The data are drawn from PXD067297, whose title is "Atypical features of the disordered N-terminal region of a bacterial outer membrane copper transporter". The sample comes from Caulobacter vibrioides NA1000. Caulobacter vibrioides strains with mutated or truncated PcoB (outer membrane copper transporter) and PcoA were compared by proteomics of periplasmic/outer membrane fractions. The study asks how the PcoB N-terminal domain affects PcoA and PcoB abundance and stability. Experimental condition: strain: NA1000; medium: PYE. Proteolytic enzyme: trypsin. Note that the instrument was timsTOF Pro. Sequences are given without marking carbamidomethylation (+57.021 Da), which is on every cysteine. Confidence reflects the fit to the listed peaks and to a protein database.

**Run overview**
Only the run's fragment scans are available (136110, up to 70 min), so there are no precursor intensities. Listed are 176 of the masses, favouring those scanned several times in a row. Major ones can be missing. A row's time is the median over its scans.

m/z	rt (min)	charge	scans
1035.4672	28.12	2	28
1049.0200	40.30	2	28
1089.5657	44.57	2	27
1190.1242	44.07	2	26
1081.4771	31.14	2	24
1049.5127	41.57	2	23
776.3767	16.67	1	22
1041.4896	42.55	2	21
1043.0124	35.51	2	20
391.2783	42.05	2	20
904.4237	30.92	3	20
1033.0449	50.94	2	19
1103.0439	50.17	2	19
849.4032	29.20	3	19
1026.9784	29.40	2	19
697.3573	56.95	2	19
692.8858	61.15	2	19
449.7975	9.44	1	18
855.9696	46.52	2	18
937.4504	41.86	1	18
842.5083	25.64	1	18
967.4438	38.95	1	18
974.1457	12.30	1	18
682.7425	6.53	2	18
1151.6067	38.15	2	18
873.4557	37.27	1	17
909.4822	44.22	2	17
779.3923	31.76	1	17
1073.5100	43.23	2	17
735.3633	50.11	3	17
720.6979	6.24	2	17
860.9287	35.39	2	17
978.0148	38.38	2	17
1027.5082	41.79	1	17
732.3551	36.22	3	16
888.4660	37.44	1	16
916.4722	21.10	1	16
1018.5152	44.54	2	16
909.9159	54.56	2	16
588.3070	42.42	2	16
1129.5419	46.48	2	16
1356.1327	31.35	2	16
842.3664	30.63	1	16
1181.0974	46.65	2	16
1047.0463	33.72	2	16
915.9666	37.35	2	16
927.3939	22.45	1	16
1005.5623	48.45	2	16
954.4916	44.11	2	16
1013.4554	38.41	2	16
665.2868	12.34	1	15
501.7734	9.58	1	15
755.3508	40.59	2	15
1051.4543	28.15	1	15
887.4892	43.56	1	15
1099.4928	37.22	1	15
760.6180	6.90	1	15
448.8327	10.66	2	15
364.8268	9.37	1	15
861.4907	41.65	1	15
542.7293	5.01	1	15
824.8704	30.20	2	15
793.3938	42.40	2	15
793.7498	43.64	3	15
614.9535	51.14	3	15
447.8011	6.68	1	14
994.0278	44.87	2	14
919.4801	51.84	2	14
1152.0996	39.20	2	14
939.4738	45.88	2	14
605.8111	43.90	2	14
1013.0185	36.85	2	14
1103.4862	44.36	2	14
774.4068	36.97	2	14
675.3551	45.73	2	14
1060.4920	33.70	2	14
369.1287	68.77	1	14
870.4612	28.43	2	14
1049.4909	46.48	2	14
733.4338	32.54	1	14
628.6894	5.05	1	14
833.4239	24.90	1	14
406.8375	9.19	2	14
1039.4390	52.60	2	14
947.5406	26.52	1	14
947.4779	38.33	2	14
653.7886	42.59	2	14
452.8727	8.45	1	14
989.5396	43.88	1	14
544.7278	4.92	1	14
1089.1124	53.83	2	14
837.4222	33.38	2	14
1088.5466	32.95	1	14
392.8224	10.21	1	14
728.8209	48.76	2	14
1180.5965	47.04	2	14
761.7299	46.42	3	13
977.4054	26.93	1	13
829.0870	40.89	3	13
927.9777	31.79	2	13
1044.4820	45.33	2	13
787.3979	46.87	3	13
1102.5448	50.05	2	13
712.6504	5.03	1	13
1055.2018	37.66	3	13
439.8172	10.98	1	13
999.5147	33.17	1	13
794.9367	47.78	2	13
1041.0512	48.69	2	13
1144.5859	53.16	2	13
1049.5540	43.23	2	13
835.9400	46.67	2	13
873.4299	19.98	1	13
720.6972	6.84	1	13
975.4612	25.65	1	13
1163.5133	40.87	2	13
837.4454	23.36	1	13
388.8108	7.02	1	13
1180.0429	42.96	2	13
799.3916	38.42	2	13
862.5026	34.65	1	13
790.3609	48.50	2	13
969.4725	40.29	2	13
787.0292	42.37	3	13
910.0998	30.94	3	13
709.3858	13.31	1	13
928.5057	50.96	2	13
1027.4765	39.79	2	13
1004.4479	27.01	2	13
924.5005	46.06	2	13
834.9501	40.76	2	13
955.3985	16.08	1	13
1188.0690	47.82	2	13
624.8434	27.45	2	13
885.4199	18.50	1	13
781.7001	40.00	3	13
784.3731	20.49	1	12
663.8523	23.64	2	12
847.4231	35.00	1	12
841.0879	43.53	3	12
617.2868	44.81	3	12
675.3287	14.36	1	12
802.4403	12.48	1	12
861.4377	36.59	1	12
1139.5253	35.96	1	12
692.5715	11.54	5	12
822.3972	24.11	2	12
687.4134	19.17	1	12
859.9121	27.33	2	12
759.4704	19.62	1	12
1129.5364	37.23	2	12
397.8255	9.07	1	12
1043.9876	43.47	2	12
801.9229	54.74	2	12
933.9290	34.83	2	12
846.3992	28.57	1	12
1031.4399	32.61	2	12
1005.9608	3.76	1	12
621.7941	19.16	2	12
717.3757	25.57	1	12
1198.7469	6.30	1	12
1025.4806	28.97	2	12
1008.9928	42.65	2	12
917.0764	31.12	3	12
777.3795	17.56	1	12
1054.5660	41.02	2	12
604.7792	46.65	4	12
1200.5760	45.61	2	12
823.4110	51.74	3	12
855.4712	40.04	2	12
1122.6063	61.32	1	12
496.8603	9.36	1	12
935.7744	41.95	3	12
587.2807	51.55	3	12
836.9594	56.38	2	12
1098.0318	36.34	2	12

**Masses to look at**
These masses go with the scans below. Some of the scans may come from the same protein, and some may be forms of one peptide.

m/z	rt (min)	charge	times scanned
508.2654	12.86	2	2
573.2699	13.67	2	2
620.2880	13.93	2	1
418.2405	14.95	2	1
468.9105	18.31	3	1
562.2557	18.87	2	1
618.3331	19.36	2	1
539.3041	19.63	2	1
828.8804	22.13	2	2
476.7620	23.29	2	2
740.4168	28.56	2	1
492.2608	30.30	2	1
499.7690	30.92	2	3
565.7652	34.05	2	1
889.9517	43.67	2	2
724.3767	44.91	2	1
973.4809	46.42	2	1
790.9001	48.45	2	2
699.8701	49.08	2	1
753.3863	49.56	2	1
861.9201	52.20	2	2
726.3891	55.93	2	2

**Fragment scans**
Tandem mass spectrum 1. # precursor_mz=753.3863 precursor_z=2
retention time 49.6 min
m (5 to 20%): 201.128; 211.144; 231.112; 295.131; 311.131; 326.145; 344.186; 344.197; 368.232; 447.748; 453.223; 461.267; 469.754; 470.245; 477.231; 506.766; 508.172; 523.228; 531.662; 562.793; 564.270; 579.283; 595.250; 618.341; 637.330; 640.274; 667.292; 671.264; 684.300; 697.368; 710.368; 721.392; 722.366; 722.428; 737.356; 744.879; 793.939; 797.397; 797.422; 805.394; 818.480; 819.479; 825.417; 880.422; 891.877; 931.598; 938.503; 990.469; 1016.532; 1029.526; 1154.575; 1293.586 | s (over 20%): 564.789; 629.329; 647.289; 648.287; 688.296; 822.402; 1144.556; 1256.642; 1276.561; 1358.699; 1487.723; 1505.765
Labelled peaks: no ion series assigned
Best match: no reliable match

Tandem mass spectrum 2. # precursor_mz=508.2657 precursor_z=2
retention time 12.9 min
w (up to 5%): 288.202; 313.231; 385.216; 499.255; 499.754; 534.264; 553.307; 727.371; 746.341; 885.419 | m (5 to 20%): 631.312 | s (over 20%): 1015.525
Labelled peaks: 385.22 [b(3)], 499.26 [precursor-H2O(2+)], 499.75 [precursor-NH3(2+)], 534.26 [y(5)], 553.31 [b(5)], 631.31 [y(6)], 727.37 [b(7)], 746.34 [y(7)], 885.42 [y(8)-NH3], 1015.53 [precursor]
Best match: IRDPASSNR
Est. probability: 99%

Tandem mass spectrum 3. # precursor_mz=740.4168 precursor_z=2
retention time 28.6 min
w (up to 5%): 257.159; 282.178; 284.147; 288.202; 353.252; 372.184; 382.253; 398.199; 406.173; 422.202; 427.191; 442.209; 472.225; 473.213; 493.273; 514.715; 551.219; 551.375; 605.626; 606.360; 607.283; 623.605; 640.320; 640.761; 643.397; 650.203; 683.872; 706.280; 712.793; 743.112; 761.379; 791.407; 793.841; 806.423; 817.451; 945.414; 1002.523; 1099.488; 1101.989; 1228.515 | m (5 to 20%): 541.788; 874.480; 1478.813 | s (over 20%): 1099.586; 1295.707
Labelled peaks: 282.18 [b(3)], 288.20 [y(2)], 372.18 [int. SVGQ], 541.79 [y(11)-NH3(2+)], 606.36 [b(6)], 643.40 [y(6)], 683.87 [y(14)(2+)], 817.45 [y(8)], 874.48 [y(9)], 1002.52 [y(10)], 1099.59 [y(11)], 1295.71 [y(13)]
Best match: LAPVPQGSSVGQALR
Est. probability: 99%

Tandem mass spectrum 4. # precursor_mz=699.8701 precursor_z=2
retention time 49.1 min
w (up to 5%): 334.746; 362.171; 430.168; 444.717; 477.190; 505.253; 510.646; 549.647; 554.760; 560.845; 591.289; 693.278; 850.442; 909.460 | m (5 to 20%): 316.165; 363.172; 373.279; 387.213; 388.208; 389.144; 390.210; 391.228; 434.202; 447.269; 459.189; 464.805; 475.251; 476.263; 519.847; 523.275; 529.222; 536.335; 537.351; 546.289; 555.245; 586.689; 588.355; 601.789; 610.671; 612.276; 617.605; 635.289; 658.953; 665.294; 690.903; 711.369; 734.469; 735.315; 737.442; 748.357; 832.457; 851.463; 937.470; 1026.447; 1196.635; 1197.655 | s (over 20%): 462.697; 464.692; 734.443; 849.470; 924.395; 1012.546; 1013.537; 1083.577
Labelled peaks: 316.17 [b(3)], 362.17 [int. PTY], 373.28 [y(3)], 387.21 [b(4)], 475.25 [int. PTYL], 536.34 [y(4)], 665.29 [b(6)], 734.44 [y(6)], 832.46 [y(7)-NH3], 849.47 [y(7)], 1012.55 [y(8)], 1026.45 [b(9)], 1083.58 [y(9)], 1196.64 [y(10)]
Best match: AMLAYDPTYLLK
Est. probability: 99%

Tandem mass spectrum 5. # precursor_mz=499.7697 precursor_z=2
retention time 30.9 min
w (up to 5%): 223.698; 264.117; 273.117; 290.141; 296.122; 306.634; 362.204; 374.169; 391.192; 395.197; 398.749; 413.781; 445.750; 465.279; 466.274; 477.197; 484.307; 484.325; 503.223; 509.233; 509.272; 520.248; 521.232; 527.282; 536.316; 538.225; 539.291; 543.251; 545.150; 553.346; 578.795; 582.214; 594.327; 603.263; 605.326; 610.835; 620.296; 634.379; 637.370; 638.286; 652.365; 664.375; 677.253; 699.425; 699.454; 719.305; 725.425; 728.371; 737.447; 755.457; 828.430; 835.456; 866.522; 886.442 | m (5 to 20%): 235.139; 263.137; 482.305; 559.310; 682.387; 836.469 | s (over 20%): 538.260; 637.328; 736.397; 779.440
Labelled peaks: 235.14 [a(2)], 263.14 [b(2)], 273.12 [y(2)-NH3], 290.14 [y(2)], 362.20 [b(3)], 374.17 [y(3)-NH3], 391.19 [y(3)], 520.25 [y(4)-H2O], 521.23 [y(4)-NH3], 538.26 [y(4)], 620.30 [y(5)-NH3], 637.33 [y(5)], 736.40 [y(6)], 835.46 [y(7)]
Best match: YVVVFTDR
Est. probability: 99%

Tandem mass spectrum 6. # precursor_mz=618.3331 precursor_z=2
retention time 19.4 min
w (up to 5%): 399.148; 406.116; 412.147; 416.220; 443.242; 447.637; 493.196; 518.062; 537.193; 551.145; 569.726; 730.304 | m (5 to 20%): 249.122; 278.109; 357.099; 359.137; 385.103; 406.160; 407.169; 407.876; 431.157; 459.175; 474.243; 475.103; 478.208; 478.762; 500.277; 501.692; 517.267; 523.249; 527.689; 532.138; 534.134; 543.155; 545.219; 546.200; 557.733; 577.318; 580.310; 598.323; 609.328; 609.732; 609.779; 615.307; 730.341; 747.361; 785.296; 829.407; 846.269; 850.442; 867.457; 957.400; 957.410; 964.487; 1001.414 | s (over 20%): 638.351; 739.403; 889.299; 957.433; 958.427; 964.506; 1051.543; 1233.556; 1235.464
Labelled peaks: 474.24 [y(9)-NH3(2+)], 517.27 [y(10)-H2O(2+)], 580.31 [b(6)-H2O], 598.32 [b(6)], 609.33 [precursor-H2O(2+)], 638.35 [y(6)], 739.40 [y(7)], 850.44 [y(8)-NH3], 867.46 [y(8)], 964.51 [y(9)], 1051.54 [y(10)]
Best match: AISPQTPPPEAK
Est. probability: 90%

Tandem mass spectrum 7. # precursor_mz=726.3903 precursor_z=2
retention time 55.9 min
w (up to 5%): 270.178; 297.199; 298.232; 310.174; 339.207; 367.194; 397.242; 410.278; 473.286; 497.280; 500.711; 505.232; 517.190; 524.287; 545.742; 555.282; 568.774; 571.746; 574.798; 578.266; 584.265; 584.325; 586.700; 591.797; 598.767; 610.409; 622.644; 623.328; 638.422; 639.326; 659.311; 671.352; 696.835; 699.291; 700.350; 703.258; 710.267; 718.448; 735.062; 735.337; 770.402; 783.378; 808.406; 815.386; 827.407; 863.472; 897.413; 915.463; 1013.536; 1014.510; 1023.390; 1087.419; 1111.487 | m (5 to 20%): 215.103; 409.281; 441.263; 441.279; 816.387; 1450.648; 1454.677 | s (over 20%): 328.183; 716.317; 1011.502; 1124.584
Labelled peaks: 215.10 [b(2)], 310.17 [b(3)-H2O], 328.18 [b(3)], 409.28 [int. LPVV], 441.26 [b(4)], 524.29 [int. PVVPM], 584.27 [int. PMFHA], 671.35 [int. PVVPMF], 699.29 [y(6)-NH3], 716.32 [y(6)], 718.45 [b(7)-H2O], 815.39 [y(7)], 897.41 [y(8)-NH3], 1011.50 [y(9)], 1124.58 [y(10)]
Best match: DVILPVVPMFHAN
Est. probability: 80%

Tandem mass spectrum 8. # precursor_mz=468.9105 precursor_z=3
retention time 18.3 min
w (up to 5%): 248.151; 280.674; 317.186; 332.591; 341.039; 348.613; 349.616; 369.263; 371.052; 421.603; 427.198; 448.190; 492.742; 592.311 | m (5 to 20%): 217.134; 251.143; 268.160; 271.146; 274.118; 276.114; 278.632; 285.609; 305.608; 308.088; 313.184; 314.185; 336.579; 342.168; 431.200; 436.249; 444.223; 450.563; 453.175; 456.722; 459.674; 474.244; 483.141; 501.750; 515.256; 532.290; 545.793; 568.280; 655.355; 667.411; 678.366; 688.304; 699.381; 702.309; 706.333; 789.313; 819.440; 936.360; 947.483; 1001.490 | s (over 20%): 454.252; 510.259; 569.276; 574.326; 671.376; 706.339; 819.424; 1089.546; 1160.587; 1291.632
Labelled peaks: 217.13 [a(2)], 313.18 [int. AQI], 454.25 [y(4)], 474.24 [y(8)(2+)], 569.28 [y(5)], 699.38 [b(7)], 706.34 [y(6)], 819.42 [y(7)], 947.48 [y(8)], 1001.49 [y(9)-NH3], 1089.55 [y(10)], 1160.59 [y(11)], 1291.63 [y(12)]
Best match: LMAAAQIHDHAAR
Est. probability: 99%

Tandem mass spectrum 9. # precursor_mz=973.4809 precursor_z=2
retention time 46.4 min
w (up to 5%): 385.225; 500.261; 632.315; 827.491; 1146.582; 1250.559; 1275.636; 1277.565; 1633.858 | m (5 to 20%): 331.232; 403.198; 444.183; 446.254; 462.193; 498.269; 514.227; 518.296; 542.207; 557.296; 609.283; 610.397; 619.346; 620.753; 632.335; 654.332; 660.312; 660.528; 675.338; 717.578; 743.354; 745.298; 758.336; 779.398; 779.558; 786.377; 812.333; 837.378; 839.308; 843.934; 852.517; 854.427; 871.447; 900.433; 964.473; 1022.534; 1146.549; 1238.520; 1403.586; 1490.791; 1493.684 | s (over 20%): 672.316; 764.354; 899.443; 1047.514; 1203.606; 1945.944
Labelled peaks: 331.23 [y(3)], 446.25 [y(4)], 557.30 [b(5)], 632.34 [y(6)], 672.32 [b(6)], 743.35 [b(7)], 786.38 [y(16)-H2O(2+)], 871.45 [a(9)], 899.44 [b(9)], 964.47 [precursor-H2O(2+)], 1047.51 [y(10)], 1146.58 [y(11)], 1203.61 [y(12)], 1945.94 [precursor]
Best match: LQDSLDAGVGNLMDADLAK
Est. probability: 90%

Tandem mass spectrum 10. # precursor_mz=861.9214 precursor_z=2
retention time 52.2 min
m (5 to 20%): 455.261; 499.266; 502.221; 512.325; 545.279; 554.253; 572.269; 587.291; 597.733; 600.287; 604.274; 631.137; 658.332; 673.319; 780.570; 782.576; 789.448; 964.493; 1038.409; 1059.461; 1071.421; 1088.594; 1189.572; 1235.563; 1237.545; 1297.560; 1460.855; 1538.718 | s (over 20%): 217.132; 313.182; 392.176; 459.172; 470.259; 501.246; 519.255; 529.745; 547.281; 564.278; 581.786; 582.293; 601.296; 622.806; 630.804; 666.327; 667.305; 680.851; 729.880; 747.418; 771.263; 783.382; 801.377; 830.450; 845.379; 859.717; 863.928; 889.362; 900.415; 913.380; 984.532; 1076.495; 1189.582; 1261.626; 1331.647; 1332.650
Labelled peaks: 501.25 [b(5)-H2O], 502.22 [b(5)-NH3], 519.26 [b(5)], 601.30 [b(6)-NH3], 900.42 [b(9)-H2O], 1059.46 [b(11)-NH3], 1076.50 [b(11)], 1189.58 [b(12)], 1331.65 [b(14)], 1332.65 [y(14)]
Best match: IYNGAVDNATGIAAMLE
Est. probability: 65%

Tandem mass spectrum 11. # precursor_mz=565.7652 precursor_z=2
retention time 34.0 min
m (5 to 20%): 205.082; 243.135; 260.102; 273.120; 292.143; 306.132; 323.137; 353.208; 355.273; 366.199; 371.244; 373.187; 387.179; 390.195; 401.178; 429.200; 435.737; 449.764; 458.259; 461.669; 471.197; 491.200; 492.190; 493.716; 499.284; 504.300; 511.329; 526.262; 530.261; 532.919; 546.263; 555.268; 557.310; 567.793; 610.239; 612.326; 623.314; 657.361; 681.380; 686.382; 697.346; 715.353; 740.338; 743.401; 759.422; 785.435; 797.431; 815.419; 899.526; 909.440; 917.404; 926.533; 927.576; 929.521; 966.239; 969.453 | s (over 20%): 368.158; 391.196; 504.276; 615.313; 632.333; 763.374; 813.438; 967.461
Labelled peaks: 273.12 [y(2)-NH3], 368.16 [b(3)], 373.19 [int. MQI], 391.20 [y(3)], 504.28 [y(4)], 615.31 [y(5)-NH3], 632.33 [y(5)], 740.34 [b(6)], 763.37 [y(6)], 967.46 [y(8)]
Best match: YGFMQITDR
Est. probability: 99%

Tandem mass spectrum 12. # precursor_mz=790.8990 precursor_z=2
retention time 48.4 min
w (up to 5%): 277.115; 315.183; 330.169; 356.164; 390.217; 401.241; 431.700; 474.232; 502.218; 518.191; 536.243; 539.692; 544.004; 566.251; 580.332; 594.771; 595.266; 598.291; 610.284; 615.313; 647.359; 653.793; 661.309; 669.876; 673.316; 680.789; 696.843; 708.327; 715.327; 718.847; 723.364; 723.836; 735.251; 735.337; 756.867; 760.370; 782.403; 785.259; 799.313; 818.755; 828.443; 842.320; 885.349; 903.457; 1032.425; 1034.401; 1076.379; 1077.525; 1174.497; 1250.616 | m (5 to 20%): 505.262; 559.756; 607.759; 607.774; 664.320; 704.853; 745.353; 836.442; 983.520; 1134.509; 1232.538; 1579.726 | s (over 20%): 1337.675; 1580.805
Labelled peaks: 598.29 [b(6)], 615.31 [int. PQEFI], 704.85 [y(12)(2+)], 723.36 [y(6)], 745.35 [b(7)], 782.40 [precursor-NH3(2+)], 836.44 [y(7)], 983.52 [y(8)], 1337.68 [y(11)], 1580.81 [precursor]
Best match: TAAPQEFIDYLQGK
Est. probability: 65%

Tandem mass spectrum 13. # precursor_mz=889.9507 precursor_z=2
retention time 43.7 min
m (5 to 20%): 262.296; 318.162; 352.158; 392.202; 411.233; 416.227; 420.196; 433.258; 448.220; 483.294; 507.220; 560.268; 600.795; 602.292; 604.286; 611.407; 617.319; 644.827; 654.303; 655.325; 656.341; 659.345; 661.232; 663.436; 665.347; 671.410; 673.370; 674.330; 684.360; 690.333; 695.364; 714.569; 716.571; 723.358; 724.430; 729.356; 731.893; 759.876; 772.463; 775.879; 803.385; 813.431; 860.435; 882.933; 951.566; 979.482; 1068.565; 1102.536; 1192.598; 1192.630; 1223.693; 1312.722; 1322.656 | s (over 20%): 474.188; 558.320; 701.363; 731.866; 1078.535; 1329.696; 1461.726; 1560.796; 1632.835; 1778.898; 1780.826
Labelled peaks: 318.16 [y(3)], 420.20 [int. PNHA], 600.80 [b(13)-NH3(2+)], 659.35 [y(6)], 673.37 [a(8)], 701.36 [b(8)], 759.88 [y(15)-NH3(2+)], 803.39 [y(16)-NH3(2+)], 1078.54 [y(10)], 1102.54 [b(12)-H2O], 1322.66 [y(12)], 1461.73 [b(15)], 1560.80 [b(16)]
Best match: VGSGGVMLPNHAPLMVAE
Est. probability: 65%

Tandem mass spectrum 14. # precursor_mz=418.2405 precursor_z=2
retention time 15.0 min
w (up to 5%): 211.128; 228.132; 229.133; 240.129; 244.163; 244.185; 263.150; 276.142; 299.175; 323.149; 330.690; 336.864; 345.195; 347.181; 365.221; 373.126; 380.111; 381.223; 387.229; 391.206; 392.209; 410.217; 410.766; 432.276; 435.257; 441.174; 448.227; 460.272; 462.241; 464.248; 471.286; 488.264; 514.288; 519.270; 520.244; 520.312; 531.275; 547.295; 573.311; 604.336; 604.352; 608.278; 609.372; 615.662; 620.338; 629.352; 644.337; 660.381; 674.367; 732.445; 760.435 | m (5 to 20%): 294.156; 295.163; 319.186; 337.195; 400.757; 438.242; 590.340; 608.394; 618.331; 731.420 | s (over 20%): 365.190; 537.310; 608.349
Labelled peaks: 228.13 [b(2)], 244.16 [y(2)], 294.16 [int. VGH], 299.18 [b(3)], 345.20 [b(7)(2+)], 365.19 [int. AVGH], 381.22 [y(3)], 391.21 [int. VGHP], 438.24 [y(4)], 537.31 [y(5)], 608.35 [y(6)]
Best match: NIAVGHPK
Est. probability: 99%

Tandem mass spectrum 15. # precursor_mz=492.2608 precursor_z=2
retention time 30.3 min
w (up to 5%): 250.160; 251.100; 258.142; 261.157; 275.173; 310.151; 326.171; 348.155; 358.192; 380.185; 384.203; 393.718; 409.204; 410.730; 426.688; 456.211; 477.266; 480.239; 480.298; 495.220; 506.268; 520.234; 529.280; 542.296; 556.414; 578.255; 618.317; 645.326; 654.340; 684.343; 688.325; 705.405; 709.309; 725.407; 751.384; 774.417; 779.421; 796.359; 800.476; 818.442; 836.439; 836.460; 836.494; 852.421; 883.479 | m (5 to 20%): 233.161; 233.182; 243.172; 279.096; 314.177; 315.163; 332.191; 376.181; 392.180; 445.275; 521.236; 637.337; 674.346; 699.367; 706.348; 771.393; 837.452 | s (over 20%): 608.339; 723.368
Labelled peaks: 233.16 [a(2)], 251.10 [int. DY-CO], 261.16 [b(2)], 279.10 [int. DY], 315.16 [y(3)-NH3], 332.19 [y(3)], 376.18 [b(3)], 392.18 [int. IDY], 445.28 [y(4)], 521.24 [b(4)-H2O], 608.34 [y(5)], 706.35 [y(6)-NH3], 723.37 [y(6)], 818.44 [y(7)-H2O], 836.46 [y(7)]
Best match: FIDYLQGK
Est. probability: 99%

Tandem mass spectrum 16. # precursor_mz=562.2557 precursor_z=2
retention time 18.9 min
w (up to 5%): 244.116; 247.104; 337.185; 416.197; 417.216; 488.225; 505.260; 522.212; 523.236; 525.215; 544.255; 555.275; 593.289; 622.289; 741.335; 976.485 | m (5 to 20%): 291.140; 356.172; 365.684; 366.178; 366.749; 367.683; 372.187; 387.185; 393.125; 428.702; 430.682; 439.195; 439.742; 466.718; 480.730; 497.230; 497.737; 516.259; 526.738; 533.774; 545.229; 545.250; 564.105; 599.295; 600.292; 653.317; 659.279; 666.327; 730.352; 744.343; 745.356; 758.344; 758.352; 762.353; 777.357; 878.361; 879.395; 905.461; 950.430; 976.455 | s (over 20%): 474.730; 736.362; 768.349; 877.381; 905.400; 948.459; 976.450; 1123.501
Labelled peaks: 291.14 [b(5)-H2O(2+)], 356.17 [b(3)], 430.68 [b(7)-NH3(2+)], 439.20 [b(7)(2+)], 525.22 [y(4)], 526.74 [y(8)(2+)], 544.26 [int. HDKY], 599.30 [b(5)], 653.32 [y(5)], 744.34 [b(6)-H2O], 762.35 [b(6)], 768.35 [y(6)], 877.38 [b(7)], 905.40 [y(7)], 948.46 [a(8)], 976.45 [b(8)], 1123.50 [precursor]
Best match: AFHDKYDVE
Est. probability: 99%

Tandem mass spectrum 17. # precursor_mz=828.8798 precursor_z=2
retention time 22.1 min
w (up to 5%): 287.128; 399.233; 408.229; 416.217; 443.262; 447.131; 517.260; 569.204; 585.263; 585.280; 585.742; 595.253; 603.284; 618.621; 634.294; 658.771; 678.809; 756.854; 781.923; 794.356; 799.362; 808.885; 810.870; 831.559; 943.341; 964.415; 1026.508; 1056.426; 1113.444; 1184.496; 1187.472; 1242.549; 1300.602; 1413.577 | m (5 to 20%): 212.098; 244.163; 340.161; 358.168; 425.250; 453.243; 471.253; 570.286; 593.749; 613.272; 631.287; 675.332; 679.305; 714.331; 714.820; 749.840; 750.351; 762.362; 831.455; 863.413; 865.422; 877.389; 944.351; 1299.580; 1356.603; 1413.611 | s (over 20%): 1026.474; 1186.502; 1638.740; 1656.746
Labelled peaks: 244.16 [y(2)], 340.16 [b(5)-H2O], 358.17 [b(5)], 416.22 [y(4)], 443.26 [a(6)], 453.24 [b(6)-H2O], 471.25 [b(6)], 517.26 [y(5)], 593.75 [y(11)(2+)], 613.27 [b(7)-H2O], 631.29 [b(7)], 675.33 [y(7)], 678.81 [y(13)(2+)], 679.31 [y(13)(2+) isotope], 714.33 [y(14)(2+)], 749.84 [y(15)(2+)], 762.36 [y(8)], 794.36 [b(8)], 863.41 [y(9)], 877.39 [b(9)-H2O], 964.42 [b(10)-H2O], 1026.47 [y(10)], 1186.50 [y(11)], 1299.58 [y(12)], 1356.60 [y(13)], 1413.61 [b(15)], 1656.75 [precursor]
Best match: GTAAGLCYTSGTTGDPK
Est. probability: 99%

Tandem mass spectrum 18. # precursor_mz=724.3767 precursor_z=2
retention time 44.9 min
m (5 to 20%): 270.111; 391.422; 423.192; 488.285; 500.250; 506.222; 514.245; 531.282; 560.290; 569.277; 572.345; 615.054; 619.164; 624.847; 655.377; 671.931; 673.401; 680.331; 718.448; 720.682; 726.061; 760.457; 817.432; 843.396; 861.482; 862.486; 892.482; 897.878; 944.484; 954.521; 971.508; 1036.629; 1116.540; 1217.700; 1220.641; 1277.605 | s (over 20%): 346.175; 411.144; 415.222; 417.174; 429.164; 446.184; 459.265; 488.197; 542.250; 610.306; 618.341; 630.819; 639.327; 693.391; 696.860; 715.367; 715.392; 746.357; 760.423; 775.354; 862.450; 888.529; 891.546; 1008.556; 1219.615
Labelled peaks: 270.11 [int. GPD], 417.17 [int. GPDF], 459.27 [y(4)], 569.28 [b(6)-H2O], 572.35 [y(5)], 630.82 [y(12)-NH3(2+)], 639.33 [y(12)(2+)], 655.38 [y(6)-H2O], 673.40 [y(6)], 715.37 [precursor-H2O(2+)], 760.42 [y(7)], 775.35 [b(8)], 861.48 [y(8)], 1008.56 [y(9)], 1220.64 [y(11)]
Best match: GLGPDFTSTLLNGR
Est. probability: 99%

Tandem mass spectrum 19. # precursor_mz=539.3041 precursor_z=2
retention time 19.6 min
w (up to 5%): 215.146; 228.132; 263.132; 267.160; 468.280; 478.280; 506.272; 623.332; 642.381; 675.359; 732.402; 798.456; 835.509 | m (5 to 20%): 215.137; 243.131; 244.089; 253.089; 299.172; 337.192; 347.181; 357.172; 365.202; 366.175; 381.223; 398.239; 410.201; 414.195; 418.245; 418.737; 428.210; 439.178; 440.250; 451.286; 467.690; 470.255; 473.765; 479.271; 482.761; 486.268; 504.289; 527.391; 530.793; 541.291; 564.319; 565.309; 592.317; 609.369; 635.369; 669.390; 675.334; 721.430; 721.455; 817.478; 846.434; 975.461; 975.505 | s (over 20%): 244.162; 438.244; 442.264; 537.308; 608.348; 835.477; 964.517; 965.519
Relative to scan 14, this peptide measures about 242.13 Da heavier. Shared peaks include that scan's y(2), y(3), y(4), y(5) and y(6). Shifted by that mass: that scan's b(2) to 470.26 (b(4) here), b(3) to 541.29 (b(5) here).
Labelled peaks: 215.14 [a(2)], 228.13 [int. NI], 243.13 [b(2)], 244.09 [int. EN], 244.16 [y(2)], 299.17 [int. NIA], 357.17 [b(3)], 381.22 [y(3)], 398.24 [int. NIAV], 418.25 [y(8)(2+)], 428.21 [int. ENIA], 438.24 [y(4)], 442.26 [a(4)], 470.26 [b(4)], 473.77 [y(9)-H2O(2+)], 482.76 [y(9)(2+)], 530.79 [precursor-NH3(2+)], 537.31 [y(5)], 541.29 [b(5)], 608.35 [y(6)], 623.33 [b(6)-NH3], 721.43 [y(7)], 835.48 [y(8)], 964.52 [y(9)], 965.52 [y(9) isotope]
Best match: IENIAVGHPK
Est. probability: 99%

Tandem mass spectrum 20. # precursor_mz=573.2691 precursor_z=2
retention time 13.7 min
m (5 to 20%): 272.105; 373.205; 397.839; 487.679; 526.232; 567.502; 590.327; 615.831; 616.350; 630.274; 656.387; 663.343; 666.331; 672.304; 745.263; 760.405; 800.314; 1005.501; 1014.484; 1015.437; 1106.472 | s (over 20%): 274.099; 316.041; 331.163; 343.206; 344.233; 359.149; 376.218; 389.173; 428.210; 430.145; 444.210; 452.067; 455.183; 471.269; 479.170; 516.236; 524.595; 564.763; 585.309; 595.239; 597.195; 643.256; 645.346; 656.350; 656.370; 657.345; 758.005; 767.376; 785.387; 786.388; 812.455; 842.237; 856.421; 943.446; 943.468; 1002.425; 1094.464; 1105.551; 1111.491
Labelled peaks: 272.11 [b(3)-H2O], 343.21 [y(3)], 471.27 [y(4)], 564.76 [precursor-NH3(2+)], 585.31 [y(5)], 656.35 [y(6)], 785.39 [y(7)], 856.42 [y(8)], 943.47 [y(9)], 1014.48 [y(10)]
Best match: MASAQ[Deamidated]ANQPAR
Est. probability: 99%

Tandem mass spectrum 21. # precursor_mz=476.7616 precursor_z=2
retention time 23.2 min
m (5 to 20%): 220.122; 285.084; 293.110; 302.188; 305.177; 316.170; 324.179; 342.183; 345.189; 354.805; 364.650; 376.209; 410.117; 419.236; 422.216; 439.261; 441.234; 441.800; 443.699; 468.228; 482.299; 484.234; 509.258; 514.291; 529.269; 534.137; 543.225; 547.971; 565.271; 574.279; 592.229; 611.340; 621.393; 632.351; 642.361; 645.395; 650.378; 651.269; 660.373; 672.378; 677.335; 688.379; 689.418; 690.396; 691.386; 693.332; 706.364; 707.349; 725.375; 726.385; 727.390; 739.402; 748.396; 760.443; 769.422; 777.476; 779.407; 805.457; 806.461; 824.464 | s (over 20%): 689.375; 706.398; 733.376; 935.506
Labelled peaks: 220.12 [b(4)(2+)], 324.18 [b(3)-H2O], 342.18 [b(3)], 345.19 [b(7)-NH3(2+)], 422.22 [b(4)-NH3], 514.29 [y(5)], 611.34 [y(6)], 632.35 [b(6)-NH3], 688.38 [b(7)-H2O], 689.38 [b(7)-NH3], 706.40 [b(7)], 777.48 [a(8)], 805.46 [b(8)], 806.46 [y(8)-H2O], 824.46 [y(8)]
Best match: QGRPPLGVE
Est. probability: 98%

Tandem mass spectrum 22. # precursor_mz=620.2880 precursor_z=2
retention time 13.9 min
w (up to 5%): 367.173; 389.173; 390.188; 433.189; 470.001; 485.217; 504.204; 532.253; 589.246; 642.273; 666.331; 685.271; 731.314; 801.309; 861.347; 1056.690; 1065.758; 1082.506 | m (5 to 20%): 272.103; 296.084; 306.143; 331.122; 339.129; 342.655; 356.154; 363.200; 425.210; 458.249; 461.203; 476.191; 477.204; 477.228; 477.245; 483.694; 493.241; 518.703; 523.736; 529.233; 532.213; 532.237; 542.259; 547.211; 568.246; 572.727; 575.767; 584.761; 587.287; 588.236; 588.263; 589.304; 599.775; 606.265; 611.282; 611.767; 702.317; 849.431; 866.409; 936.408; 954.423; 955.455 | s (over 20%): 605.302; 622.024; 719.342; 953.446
Labelled peaks: 356.15 [b(4)-H2O], 363.20 [y(3)], 477.23 [y(8)(2+)], 477.25 [y(4)], 504.20 [b(5)-NH3], 532.25 [y(9)-H2O(2+)], 575.77 [y(10)-H2O(2+)], 584.76 [y(10)(2+)], 587.29 [y(5)-H2O], 588.26 [y(5)-NH3], 605.30 [y(5)], 611.28 [precursor-H2O(2+)], 611.77 [precursor-NH3(2+)], 702.32 [y(6)-NH3], 719.34 [y(6)], 866.41 [y(7)], 936.41 [y(8)-NH3], 953.45 [y(8)]
Best match: ASQSFNQNTSR
Est. probability: 99%

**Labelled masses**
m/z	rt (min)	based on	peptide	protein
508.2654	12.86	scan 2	IRDPASSNR	Uncharacterized protein (A0A0H3C8Q2)
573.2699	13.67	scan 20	MASAQ[Deamidated]ANQPAR	Uncharacterized protein (A0A0H3C8Q2)
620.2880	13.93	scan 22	ASQSFNQNTSR	malA
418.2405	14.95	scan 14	NIAVGHPK	3-methylmercaptopropionyl-CoA ligase (A0A0H3C895)
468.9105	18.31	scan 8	LMAAAQIHDHAAR	Luciferase-like monooxygenase (A0A0H3C8T7)
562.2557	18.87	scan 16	AFHDKYDVE	3-methylmercaptopropionyl-CoA ligase (A0A0H3C895)
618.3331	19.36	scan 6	AISPQTPPPEAK	3-methylmercaptopropionyl-CoA ligase (A0A0H3C895)
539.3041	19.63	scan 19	IENIAVGHPK	3-methylmercaptopropionyl-CoA ligase (A0A0H3C895)
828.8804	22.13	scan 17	GTAAGLCYTSGTTGDPK	3-methylmercaptopropionyl-CoA ligase (A0A0H3C895)
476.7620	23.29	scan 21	QGRPPLGVE	3-methylmercaptopropionyl-CoA ligase (A0A0H3C895)
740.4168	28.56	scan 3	LAPVPQGSSVGQALR	Luciferase-like monooxygenase (A0A0H3C8T7)
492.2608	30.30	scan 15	FIDYLQGK	3-methylmercaptopropionyl-CoA ligase (A0A0H3C895)
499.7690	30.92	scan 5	YVVVFTDR	3-methylmercaptopropionyl-CoA ligase (A0A0H3C895)
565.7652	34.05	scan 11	YGFMQITDR	3-methylmercaptopropionyl-CoA ligase (A0A0H3C895)
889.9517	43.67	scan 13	VGSGGVMLPNHAPLMVAE (uncertain)	Luciferase-like monooxygenase (A0A0H3C8T7), if the peptide is right
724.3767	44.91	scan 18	GLGPDFTSTLLNGR	malA
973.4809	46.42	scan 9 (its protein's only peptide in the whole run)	LQDSLDAGVGNLMDADLAK	fljO (rests on one peptide)
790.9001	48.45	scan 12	TAAPQEFIDYLQGK (uncertain)	3-methylmercaptopropionyl-CoA ligase (A0A0H3C895), if the peptide is right
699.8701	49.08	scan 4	AMLAYDPTYLLK	malA
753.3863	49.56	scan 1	unknown	-
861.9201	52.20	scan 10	IYNGAVDNATGIAAMLE (uncertain)	M28-family zinc peptidase (A0A0H3CE84), if the peptide is right
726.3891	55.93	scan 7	DVILPVVPMFHAN (uncertain)	3-methylmercaptopropionyl-CoA ligase (A0A0H3C895), if the peptide is right

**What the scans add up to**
- Scans 2 and 20: 2 peptides of Uncharacterized protein (CCNA_02295, A0A0H3C8Q2). These scans cover residues 53-63 and 70-78 of its 106 residues.
- Scans 3 and 8: 2 peptides of Luciferase-like monooxygenase (CCNA_02034, A0A0H3C8T7). These scans cover residues 20-34 and 313-325 of its 337 residues. Scan 13 may belong here too.
- Scans 4, 18 and 22: 3 peptides of TonB-dependent maltose outer membrane transporter malA (malA, A0A0H3C8W8). These scans cover residues 112-125, 528-539 and 656-666 of its 921 residues.
- Scans 5, 6, 11, 14, 15, 16, 17, 19 and 21: 9 peptides of 3-methylmercaptopropionyl-CoA ligase (CCNA_00970, A0A0H3C895). These scans cover residues 137-144, 185-201, 321-329, 367-375, 433-441, 458-467, 502-509 and 614-625 of its 1006 residues. Scans 7 and 12 may belong here too.